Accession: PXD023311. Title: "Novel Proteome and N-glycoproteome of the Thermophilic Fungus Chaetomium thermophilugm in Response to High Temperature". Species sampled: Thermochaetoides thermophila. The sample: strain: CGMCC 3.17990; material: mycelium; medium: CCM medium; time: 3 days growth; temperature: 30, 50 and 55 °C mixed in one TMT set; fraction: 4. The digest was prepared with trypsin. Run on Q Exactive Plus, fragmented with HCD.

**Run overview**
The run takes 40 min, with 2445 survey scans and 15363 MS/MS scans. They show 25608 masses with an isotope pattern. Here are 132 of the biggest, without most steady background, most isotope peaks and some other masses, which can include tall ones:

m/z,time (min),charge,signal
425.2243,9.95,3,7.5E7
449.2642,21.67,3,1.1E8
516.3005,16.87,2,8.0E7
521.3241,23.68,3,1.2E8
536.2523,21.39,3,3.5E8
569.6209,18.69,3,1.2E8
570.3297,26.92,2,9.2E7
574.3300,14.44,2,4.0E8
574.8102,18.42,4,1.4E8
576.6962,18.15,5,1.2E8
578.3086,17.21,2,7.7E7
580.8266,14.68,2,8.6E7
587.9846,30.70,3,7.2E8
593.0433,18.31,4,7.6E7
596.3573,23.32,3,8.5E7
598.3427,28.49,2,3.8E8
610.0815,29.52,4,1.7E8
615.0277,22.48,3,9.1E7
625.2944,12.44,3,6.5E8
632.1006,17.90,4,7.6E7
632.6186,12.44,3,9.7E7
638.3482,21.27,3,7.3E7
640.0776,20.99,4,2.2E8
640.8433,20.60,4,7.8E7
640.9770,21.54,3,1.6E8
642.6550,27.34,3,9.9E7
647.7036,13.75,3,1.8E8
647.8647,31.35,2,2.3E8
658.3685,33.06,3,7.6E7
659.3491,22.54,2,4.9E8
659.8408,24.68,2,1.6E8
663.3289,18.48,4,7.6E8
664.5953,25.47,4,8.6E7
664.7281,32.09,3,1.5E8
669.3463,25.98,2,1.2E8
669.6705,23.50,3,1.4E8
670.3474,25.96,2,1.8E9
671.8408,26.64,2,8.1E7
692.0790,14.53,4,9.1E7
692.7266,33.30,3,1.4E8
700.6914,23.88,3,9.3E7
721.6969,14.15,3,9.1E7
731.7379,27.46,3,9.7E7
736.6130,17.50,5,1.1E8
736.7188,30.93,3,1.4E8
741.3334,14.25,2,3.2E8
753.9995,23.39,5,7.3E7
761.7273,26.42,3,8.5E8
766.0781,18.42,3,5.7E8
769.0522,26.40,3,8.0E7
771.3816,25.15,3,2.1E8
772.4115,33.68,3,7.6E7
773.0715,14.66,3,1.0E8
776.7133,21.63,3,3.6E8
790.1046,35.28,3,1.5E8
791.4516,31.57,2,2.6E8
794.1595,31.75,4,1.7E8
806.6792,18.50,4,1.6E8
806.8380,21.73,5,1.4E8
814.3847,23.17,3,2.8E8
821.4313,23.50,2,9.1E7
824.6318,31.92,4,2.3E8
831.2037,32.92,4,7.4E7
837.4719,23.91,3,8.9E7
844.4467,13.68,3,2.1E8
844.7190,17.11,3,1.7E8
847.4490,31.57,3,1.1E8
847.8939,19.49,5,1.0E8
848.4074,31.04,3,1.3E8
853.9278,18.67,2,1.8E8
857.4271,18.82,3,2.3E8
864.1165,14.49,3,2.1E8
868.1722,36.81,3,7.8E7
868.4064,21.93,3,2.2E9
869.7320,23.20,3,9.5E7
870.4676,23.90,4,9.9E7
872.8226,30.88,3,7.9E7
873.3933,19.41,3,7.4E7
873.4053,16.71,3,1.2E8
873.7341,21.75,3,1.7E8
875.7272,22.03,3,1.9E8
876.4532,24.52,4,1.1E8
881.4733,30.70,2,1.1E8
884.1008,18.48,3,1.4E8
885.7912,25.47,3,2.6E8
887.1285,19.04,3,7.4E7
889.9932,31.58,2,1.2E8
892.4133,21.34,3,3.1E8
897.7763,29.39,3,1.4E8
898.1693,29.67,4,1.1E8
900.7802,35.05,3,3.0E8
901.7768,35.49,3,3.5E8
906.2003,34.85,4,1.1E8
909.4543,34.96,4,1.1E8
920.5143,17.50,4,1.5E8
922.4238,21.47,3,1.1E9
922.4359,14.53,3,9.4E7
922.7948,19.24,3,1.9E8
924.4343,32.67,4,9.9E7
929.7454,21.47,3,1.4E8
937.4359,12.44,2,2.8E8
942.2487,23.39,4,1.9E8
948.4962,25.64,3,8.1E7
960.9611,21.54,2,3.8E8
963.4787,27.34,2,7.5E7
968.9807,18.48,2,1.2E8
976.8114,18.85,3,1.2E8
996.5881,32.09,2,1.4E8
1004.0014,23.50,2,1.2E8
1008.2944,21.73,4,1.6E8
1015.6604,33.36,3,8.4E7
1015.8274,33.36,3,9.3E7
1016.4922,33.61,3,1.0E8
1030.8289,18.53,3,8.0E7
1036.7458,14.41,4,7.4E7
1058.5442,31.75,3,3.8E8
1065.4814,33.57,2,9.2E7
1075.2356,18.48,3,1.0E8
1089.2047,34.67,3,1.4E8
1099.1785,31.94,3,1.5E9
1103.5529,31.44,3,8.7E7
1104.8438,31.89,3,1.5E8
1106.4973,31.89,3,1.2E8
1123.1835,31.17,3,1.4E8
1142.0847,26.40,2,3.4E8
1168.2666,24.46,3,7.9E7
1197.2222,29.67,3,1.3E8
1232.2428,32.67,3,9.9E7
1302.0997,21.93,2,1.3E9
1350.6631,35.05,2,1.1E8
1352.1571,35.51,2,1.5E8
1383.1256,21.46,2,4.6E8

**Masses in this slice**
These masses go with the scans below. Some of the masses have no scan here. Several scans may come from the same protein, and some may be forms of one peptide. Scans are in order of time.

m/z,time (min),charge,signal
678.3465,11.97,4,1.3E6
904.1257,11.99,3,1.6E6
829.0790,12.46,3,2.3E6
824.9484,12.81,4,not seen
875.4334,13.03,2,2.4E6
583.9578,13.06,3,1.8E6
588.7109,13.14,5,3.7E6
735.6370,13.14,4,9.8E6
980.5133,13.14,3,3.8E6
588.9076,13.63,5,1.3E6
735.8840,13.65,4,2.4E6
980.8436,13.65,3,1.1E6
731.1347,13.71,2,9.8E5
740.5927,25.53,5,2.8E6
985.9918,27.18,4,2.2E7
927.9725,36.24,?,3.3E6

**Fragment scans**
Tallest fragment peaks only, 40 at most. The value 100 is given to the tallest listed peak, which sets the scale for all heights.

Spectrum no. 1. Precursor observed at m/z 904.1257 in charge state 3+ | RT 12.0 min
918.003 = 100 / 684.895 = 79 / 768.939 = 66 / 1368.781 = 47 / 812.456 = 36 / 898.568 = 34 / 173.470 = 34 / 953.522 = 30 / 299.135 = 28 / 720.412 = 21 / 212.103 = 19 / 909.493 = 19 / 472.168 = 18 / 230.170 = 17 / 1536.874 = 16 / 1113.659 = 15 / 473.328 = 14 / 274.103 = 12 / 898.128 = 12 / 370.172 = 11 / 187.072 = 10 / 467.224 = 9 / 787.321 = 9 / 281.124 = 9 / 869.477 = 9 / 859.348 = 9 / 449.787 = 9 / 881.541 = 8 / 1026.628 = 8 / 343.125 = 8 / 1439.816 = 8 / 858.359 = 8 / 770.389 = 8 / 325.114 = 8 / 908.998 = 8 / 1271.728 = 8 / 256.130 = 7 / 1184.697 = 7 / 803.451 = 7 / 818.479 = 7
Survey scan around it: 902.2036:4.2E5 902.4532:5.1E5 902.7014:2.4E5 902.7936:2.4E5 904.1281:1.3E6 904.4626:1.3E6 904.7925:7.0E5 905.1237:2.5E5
Fragment assignments:
ion	m/z
y2	473.328
y6	898.568
y6++	449.787
y7	1026.628
y8	1113.659
y9	1184.697
y10	1271.728
y11	1368.781
y11++	684.895
y12	1439.816
y12++	720.412
y13	1536.874
y13++	768.939
y14++	812.456
y15++	869.477
y16++	918.003
y17++	953.522
y6-NH3	881.541
y14-H2O++	803.451
y16-H2O++	908.998
y16-NH3++	909.493
b4-NH3	343.125
b5-NH3	472.168
b8-H2O	787.321
b9-H2O	858.359
b9-NH3	859.348
p-H2O+++	898.128
int. GE	187.072
int. PN	212.103
int. SPA	256.130
int. SGE	274.103
int. PNS-H2O	281.124
int. PNS	299.135
int. APNS	370.172
int. PNSPA	467.224
intact tag	230.170
Ranked matches:
* QSSGESTQAPNSPAPSASQPATRPK[+229.1629] (99%)
From: Translation initiation factor 4B-like protein (CTHT_0026950, G0S6U9, Chaetomium thermophilum)

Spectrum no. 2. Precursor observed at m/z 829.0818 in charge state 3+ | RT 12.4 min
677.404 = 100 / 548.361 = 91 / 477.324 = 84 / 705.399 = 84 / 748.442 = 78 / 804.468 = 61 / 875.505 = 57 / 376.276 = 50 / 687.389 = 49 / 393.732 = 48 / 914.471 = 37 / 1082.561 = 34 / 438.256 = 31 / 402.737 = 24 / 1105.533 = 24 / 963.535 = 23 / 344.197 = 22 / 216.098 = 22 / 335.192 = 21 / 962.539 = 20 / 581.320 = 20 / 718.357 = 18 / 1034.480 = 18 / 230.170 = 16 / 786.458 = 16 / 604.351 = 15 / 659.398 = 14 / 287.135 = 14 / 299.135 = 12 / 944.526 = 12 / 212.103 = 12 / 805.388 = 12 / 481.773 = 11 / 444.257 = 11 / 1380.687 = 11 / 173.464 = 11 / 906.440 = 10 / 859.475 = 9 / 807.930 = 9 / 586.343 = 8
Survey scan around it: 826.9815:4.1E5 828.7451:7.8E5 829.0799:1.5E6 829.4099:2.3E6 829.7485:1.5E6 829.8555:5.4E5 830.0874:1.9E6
Fragment assignments:
ion	m/z
y4	444.257
y9	914.471
y11	1082.561
y14	1380.687
b5	718.357
b6	805.388
b7	906.440
b9	1105.533
intact tag	230.170
Ranked matches:
* [+229.1629]-QSSGESTQAPNSPAPSASQPATR (90%)
From: Translation initiation factor 4B-like protein (CTHT_0026950, G0S6U9, Chaetomium thermophilum)

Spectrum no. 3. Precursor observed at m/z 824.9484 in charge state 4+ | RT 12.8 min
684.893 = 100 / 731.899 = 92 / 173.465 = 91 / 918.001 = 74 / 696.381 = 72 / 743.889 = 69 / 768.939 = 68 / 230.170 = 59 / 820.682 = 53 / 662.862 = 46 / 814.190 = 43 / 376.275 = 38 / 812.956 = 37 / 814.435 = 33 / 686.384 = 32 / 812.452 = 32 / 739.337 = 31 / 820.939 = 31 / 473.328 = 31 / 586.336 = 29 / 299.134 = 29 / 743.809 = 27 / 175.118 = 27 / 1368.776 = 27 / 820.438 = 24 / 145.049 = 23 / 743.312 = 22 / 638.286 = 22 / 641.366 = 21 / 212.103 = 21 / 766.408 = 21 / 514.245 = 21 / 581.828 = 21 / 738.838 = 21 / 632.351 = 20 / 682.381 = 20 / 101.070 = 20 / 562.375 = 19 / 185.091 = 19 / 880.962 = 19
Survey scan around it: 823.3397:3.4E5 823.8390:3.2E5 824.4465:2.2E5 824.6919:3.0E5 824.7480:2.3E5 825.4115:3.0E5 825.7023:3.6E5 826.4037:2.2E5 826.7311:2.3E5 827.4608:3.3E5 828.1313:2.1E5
Relative to scan 1, this peptide measures about 586.41 Da heavier. Shared peaks include scan 1's y2, y11, y11++, y13++, y14++ and y16++.
Fragment assignments:
ion	m/z
y1	376.275
y2	473.328
y11	1368.776
y11++	684.893
y13++	768.939
y14++	812.452
y16++	918.001
b7++	581.828
b8++	632.351
b9++	696.381
b10++	731.899
b13++	880.962
int. SP	185.091
int. PN	212.103
int. PNS	299.134
immonium Q	101.070
intact tag	230.170
y14++ 13C	812.956
Ranked matches:
* [+229.1629]-K[+229.1629]QSSGESTQAPNSPAPSASQPATRPK[+229.1629] (90%)
From: Translation initiation factor 4B-like protein (CTHT_0026950, G0S6U9, Chaetomium thermophilum)

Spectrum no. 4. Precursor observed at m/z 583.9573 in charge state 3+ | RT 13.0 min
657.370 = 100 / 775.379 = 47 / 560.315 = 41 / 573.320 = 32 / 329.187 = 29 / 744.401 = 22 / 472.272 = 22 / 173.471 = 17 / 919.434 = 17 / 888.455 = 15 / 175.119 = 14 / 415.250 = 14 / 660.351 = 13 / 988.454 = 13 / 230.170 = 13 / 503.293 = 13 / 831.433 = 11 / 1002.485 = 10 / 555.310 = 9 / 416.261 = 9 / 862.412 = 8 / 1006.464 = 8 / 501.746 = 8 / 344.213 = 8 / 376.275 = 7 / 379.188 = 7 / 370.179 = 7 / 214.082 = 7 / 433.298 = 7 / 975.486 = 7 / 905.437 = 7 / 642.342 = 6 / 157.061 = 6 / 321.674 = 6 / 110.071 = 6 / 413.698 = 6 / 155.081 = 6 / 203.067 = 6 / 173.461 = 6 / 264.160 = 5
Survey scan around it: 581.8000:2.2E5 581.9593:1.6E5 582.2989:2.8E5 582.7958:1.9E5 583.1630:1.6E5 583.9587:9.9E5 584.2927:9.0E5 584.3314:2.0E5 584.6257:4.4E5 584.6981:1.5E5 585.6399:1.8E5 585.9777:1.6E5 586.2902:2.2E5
Fragment assignments:
ion	m/z
y1	175.119
y4	416.261
y5	503.293
y6	560.315
y7	657.370
y7++	329.187
y8	744.401
y9	831.433
y10	888.455
y11	975.486
b1	344.213
b2	415.250
b3	472.272
b4	573.320
b5	660.351
b6	775.379
b7	862.412
b8	919.434
b9	1006.464
b4-H2O	555.310
b5-H2O	642.342
b9-H2O	988.454
int. PG	155.081
int. SD	203.067
intact tag	230.170
Ranked matches:
* [+229.1629]-NAGTSDSGSSPGSGALR (99%)
From: polynucleotide adenylyltransferase (CTHT_0004300, G0RZV1, Chaetomium thermophilum)

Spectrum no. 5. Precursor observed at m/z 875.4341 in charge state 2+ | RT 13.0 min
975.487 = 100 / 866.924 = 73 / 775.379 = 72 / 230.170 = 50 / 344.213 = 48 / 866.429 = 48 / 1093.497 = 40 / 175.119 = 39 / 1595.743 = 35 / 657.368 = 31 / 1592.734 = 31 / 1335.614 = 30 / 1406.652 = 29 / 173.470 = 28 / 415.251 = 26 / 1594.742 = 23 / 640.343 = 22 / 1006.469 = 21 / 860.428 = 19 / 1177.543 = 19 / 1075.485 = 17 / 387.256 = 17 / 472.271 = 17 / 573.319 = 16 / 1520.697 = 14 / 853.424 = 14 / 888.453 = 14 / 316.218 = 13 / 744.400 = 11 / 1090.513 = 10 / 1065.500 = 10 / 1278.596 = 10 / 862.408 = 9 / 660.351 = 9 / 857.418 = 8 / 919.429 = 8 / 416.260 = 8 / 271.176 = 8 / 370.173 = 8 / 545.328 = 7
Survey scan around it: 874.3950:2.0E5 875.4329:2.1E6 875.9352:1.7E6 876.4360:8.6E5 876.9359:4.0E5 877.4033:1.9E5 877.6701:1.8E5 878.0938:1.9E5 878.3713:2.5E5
Same neutral mass as scan 4, in a different charge state and at about the same time. Shared peaks include scan 4's b8, b9, y1, y4, y7, y8, y10 and y11.
Fragment assignments:
ion	m/z
y1	175.119
y4	416.260
y7	657.368
y8	744.400
y10	888.453
y11	975.487
y12	1090.513
y13	1177.543
y14	1278.596
y15	1335.614
y16	1406.652
b1	344.213
b2	415.251
b3	472.271
b4	573.319
b5	660.351
b6	775.379
b7	862.408
b8	919.429
b9	1006.469
b10	1093.497
y2-NH3	271.176
y7-NH3	640.343
b10-H2O	1075.485
a1	316.218
a2	387.256
a4	545.328
a10	1065.500
p-H2O++	866.429
p-NH3++	866.924
int. PGSGA	370.173
intact tag	230.170
Ranked matches:
* [+229.1629]-NAGTSDSGSSPGSGALR (99%)
From: polynucleotide adenylyltransferase (CTHT_0004300, G0RZV1, Chaetomium thermophilum)

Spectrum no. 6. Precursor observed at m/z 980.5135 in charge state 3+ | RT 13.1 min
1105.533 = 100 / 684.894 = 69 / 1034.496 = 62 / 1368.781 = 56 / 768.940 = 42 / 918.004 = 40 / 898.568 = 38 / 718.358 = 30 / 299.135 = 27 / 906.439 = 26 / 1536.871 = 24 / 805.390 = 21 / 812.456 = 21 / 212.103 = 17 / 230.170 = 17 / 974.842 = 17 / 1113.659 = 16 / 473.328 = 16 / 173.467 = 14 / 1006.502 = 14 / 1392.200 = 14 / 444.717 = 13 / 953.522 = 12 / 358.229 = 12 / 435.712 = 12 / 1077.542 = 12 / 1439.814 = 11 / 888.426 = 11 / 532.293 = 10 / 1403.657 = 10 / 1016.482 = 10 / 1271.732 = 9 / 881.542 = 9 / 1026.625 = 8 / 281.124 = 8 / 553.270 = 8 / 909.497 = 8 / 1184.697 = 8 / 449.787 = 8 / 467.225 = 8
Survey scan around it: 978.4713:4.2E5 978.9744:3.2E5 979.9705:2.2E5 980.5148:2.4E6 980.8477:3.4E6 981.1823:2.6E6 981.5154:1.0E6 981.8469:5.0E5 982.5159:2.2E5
Relative to scan 1, the neutral mass is about 229.16 Da heavier. Shared peaks include that scan's y11, y11++, y12, y13, y13++, y14++, y16++ and y17++.
Fragment assignments:
ion	m/z
y2	473.328
y6	898.568
y6++	449.787
y7	1026.625
y8	1113.659
y9	1184.697
y10	1271.732
y11	1368.781
y11++	684.894
y12	1439.814
y13	1536.871
y13++	768.940
y14++	812.456
y16++	918.004
y17++	953.522
b1	358.229
b3	532.293
b5	718.358
b6	805.390
b7	906.439
b8	1034.496
b9	1105.533
b12	1403.657
y6-NH3	881.542
y16-NH3++	909.497
b7-H2O	888.426
b8-H2O	1016.482
a8	1006.502
a9	1077.542
p-NH3+++	974.842
int. PN	212.103
int. PNS-H2O	281.124
int. PNS	299.135
int. PNSPA	467.225
intact tag	230.170
Ranked matches:
* [+229.1629]-QSSGESTQAPNSPAPSASQPATRPK[+229.1629] (99%)
From: Translation initiation factor 4B-like protein (CTHT_0026950, G0S6U9, Chaetomium thermophilum)

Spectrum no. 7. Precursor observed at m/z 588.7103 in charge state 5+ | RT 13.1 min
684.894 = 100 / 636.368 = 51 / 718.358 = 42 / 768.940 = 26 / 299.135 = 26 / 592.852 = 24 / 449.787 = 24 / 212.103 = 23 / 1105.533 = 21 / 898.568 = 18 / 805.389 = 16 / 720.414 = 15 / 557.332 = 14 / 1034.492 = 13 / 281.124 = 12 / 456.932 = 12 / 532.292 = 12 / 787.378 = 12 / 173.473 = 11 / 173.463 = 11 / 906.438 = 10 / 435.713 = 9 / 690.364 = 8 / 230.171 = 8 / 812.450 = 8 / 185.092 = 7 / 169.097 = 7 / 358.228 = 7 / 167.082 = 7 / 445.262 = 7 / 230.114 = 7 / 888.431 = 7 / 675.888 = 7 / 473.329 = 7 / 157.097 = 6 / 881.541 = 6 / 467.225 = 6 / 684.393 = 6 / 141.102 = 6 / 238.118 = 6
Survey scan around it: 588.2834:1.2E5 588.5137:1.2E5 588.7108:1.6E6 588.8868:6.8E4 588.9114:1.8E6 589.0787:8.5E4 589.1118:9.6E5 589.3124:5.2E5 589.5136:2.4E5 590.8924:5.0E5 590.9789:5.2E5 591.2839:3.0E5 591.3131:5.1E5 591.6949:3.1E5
The same neutral mass as scan 6, in a different charge state and at about the same time. Shared peaks include that scan's b8, b9, y2, y6, y6++, y11++, y13++ and y14++.
Fragment assignments:
ion	m/z
y2	473.329
y6	898.568
y6++	449.787
y8++	557.332
y9++	592.852
y10++	636.368
y11++	684.894
y11+++	456.932
y12++	720.414
y13++	768.940
y14++	812.450
b1	358.228
b2	445.262
b3	532.292
b5	718.358
b6	805.389
b7	906.438
b8	1034.492
b9	1105.533
y6-NH3	881.541
y11-H2O++	675.888
b6-H2O	787.378
b7-H2O	888.431
a5	690.364
int. AP-CO	141.102
int. SP-CO	157.097
int. SP-H2O	167.082
int. AP	169.097
int. SP	185.092
int. PN	212.103
int. TQ	230.114
int. PNS-H2O	281.124
int. PNS	299.135
int. PNSPA	467.225
intact tag	230.171
Ranked matches:
* [+229.1629]-QSSGESTQAPNSPAPSASQPATRPK[+229.1629] (99%)
From: Translation initiation factor 4B-like protein (CTHT_0026950, G0S6U9, Chaetomium thermophilum)

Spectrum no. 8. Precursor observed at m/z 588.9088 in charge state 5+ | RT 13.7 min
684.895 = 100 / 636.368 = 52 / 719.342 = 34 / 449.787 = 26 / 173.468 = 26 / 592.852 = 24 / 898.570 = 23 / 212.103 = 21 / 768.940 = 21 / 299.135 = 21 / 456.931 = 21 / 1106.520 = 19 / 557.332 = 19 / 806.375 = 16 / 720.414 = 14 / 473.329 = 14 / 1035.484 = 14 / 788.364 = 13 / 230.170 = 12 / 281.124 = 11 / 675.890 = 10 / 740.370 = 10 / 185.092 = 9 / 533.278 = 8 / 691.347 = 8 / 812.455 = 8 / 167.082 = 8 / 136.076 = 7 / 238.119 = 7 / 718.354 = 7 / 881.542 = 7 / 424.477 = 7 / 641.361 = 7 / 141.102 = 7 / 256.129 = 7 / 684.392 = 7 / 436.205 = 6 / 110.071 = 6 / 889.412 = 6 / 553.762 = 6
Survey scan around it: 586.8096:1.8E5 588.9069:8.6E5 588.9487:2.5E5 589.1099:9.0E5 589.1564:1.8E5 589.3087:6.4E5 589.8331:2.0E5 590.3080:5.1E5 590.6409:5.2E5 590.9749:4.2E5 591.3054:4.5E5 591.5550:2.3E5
Relative to scan 6, this peptide measures about 0.99 Da heavier. The peaks in common include scan 6's y2, y6, y6++, y11++, y13++ and y14++. Shifted by that mass: scan 6's b3 to 533.278, b5 to 719.342, b6 to 806.375, b8 to 1035.484, b9 to 1106.520.
Fragment assignments:
ion	m/z
y2	473.329
y6	898.570
y6++	449.787
y8++	557.332
y9++	592.852
y10++	636.368
y11++	684.895
y11+++	456.931
y12++	720.414
y13++	768.940
y14++	812.455
b3	533.278
b5	719.342
b6	806.375
b8	1035.484
b9	1106.520
y6-NH3	881.542
y11-H2O++	675.890
b6-H2O	788.364
b7-H2O	889.412
a5	691.347
int. SP-H2O	167.082
int. SP	185.092
int. PN	212.103
int. SPA-H2O	238.119
int. SPA	256.129
int. PNS-H2O	281.124
int. PNS	299.135
intact tag	230.170
Ranked matches:
* [+229.1629]-Q[+0.9840]SSGESTQAPNSPAPSASQPATRPK[+229.1629] (98%)
From: Translation initiation factor 4B-like protein (CTHT_0026950, G0S6U9, Chaetomium thermophilum)

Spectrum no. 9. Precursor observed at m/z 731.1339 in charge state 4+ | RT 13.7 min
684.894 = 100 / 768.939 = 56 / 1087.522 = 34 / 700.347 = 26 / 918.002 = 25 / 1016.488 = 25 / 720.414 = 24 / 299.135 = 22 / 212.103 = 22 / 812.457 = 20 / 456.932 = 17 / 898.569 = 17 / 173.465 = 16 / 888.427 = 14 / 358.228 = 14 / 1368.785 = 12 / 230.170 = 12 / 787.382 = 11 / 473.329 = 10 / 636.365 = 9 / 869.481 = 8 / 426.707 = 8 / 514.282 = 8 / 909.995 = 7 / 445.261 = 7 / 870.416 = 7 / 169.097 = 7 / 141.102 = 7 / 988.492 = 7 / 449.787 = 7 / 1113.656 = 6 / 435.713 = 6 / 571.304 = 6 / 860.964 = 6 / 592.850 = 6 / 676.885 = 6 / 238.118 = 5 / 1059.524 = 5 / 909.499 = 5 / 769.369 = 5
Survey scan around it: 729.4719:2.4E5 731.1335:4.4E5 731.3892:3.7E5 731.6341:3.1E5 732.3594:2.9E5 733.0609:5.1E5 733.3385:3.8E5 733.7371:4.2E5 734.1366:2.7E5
Relative to scan 7, the neutral mass is about 18.01 Da lighter. The peaks in common include scan 7's y6++, y9++, y10++, y11++, y11+++, y12++, y13++ and y14++. Moved by the same mass: that scan's b3 to 514.282, b5 to 700.347, b6 to 787.382, b7 to 888.427, b8 to 1016.488.
Fragment assignments:
ion	m/z
y2	473.329
y6	898.569
y6++	449.787
y8	1113.656
y9++	592.850
y10++	636.365
y11	1368.785
y11++	684.894
y11+++	456.932
y12++	720.414
y13++	768.939
y14++	812.457
y15++	869.481
y16++	918.002
b1	358.228
b2	445.261
b3	514.282
b4	571.304
b5	700.347
b6	787.382
b7	888.427
b8	1016.488
b9	1087.522
y15-NH3++	860.964
y16-NH3++	909.499
b6-H2O	769.369
b7-H2O	870.416
a8	988.492
a9	1059.524
int. AP-CO	141.102
int. AP	169.097
int. PN	212.103
int. PNS	299.135
intact tag	230.170
y16-NH3++ 13C	909.995
Ranked matches:
* [+229.1629]-QSS[-18.0106]GESTQAPNSPAPSASQPATRPK[+229.1629] (80%)
From: Translation initiation factor 4B-like protein (CTHT_0026950, G0S6U9, Chaetomium thermophilum), if the peptide is right

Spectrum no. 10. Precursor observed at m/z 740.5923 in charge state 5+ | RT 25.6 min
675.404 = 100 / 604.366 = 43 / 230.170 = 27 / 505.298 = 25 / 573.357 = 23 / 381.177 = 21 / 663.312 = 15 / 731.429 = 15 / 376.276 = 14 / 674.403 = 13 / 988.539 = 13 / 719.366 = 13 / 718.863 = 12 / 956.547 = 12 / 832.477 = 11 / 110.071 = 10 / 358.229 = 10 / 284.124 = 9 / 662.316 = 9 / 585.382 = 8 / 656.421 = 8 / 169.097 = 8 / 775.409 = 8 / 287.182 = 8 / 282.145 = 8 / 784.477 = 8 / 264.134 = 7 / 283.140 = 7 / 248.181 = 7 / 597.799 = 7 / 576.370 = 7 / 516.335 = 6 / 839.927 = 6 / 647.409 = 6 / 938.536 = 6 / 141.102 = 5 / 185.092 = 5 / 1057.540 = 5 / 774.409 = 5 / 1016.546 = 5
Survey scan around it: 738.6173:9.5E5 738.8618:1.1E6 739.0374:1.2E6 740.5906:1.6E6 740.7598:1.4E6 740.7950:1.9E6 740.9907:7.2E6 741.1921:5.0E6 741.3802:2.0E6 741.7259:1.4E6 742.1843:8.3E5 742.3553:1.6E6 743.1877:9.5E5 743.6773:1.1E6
Fragment assignments:
ion	m/z
y1	376.276
b1	358.229
b2	505.298
b3	604.366
b4	675.404
b7	956.547
b7-H2O	938.536
a3	576.370
a4	647.409
int. AP-CO	141.102
int. AP	169.097
int. PS	185.092
int. PPS-H2O	264.134
int. PPS	282.145
int. PAN	283.140
int. PAD	284.124
int. PPAD	381.177
immonium H	110.071
intact tag	230.170
Ranked matches:
* [+229.1629]-QFVAPPSPPADPANPPVTH[+57.0215]IEIEQTGTGGMK[+229.1629] (15%)
* [+229.1629]-QFVAPPSPPADPANPPVTHIEIE[+57.0215]QTGTGGMK[+229.1629] (10%)
* [+229.1629]-QFVAPPSPPADPANPPVTHIE[+57.0215]IEQTGTGGMK[+229.1629] (10%)
From: Lipocalin-like domain-containing protein (CTHT_0053430, G0SDY3, Chaetomium thermophilum), if the peptide is right

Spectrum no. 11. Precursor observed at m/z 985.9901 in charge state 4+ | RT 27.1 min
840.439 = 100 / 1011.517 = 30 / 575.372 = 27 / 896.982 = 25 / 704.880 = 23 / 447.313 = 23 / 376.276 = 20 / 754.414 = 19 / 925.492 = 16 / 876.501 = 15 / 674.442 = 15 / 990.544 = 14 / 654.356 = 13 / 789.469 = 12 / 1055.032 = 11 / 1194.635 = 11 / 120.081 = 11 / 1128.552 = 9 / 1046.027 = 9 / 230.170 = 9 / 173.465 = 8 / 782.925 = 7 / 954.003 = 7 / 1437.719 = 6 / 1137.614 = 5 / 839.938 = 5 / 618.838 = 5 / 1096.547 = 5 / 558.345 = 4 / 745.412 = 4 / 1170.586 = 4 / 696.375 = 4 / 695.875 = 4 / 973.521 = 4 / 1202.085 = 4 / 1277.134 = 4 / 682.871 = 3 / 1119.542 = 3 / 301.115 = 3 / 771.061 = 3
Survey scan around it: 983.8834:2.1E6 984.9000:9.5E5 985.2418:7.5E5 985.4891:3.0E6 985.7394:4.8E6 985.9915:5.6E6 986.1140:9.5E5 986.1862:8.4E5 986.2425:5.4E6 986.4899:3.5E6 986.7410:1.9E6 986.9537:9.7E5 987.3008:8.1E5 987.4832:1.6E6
Fragment assignments: no assignments
Ranked matches: not identified

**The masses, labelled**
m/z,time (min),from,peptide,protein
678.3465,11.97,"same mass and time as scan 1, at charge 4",QSSGESTQAPNSPAPSASQPATRPK[+229.1629],Translation initiation factor 4B-like protein (G0S6U9)
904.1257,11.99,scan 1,QSSGESTQAPNSPAPSASQPATRPK[+229.1629],Translation initiation factor 4B-like protein (G0S6U9)
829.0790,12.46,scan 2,[+229.1629]-QSSGESTQAPNSPAPSASQPATR,Translation initiation factor 4B-like protein (G0S6U9)
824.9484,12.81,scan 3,[+229.1629]-K[+229.1629]QSSGESTQAPNSPAPSASQPATRPK[+229.1629],Translation initiation factor 4B-like protein (G0S6U9)
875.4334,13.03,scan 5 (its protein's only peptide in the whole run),[+229.1629]-NAGTSDSGSSPGSGALR,polynucleotide adenylyltransferase (G0RZV1) (rests on one peptide)
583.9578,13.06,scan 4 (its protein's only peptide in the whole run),[+229.1629]-NAGTSDSGSSPGSGALR,polynucleotide adenylyltransferase (G0RZV1) (rests on one peptide)
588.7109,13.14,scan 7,[+229.1629]-QSSGESTQAPNSPAPSASQPATRPK[+229.1629],Translation initiation factor 4B-like protein (G0S6U9)
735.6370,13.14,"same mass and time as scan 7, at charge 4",[+229.1629]-QSSGESTQAPNSPAPSASQPATRPK[+229.1629],Translation initiation factor 4B-like protein (G0S6U9)
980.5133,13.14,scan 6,[+229.1629]-QSSGESTQAPNSPAPSASQPATRPK[+229.1629],Translation initiation factor 4B-like protein (G0S6U9)
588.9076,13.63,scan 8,[+229.1629]-Q[+0.9840]SSGESTQAPNSPAPSASQPATRPK[+229.1629],Translation initiation factor 4B-like protein (G0S6U9)
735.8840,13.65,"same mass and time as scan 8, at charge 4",[+229.1629]-Q[+0.9840]SSGESTQAPNSPAPSASQPATRPK[+229.1629],Translation initiation factor 4B-like protein (G0S6U9)
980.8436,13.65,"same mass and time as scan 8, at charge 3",[+229.1629]-Q[+0.9840]SSGESTQAPNSPAPSASQPATRPK[+229.1629],Translation initiation factor 4B-like protein (G0S6U9)
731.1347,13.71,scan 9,[+229.1629]-QSS[-18.0106]GESTQAPNSPAPSASQPATRPK[+229.1629] (uncertain),"Translation initiation factor 4B-like protein (G0S6U9), if the peptide is right"
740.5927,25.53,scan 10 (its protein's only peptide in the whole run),[+229.1629]-QFVAPPSPPADPANPPVTH[+57.0215]IEIEQTGTGGMK[+229.1629] (only a guess),"Lipocalin-like domain-containing protein (G0SDY3), if the peptide is right (rests on one peptide)"
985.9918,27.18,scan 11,no label,-
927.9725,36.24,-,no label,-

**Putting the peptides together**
- Scans 1, 2, 3, 6, 7 and 8: 3 peptides of Translation initiation factor 4B-like protein (CTHT_0026950, G0S6U9, Chaetomium thermophilum). These scans cover residues 283-308 of its 526 residues. Scan 9 may belong here too.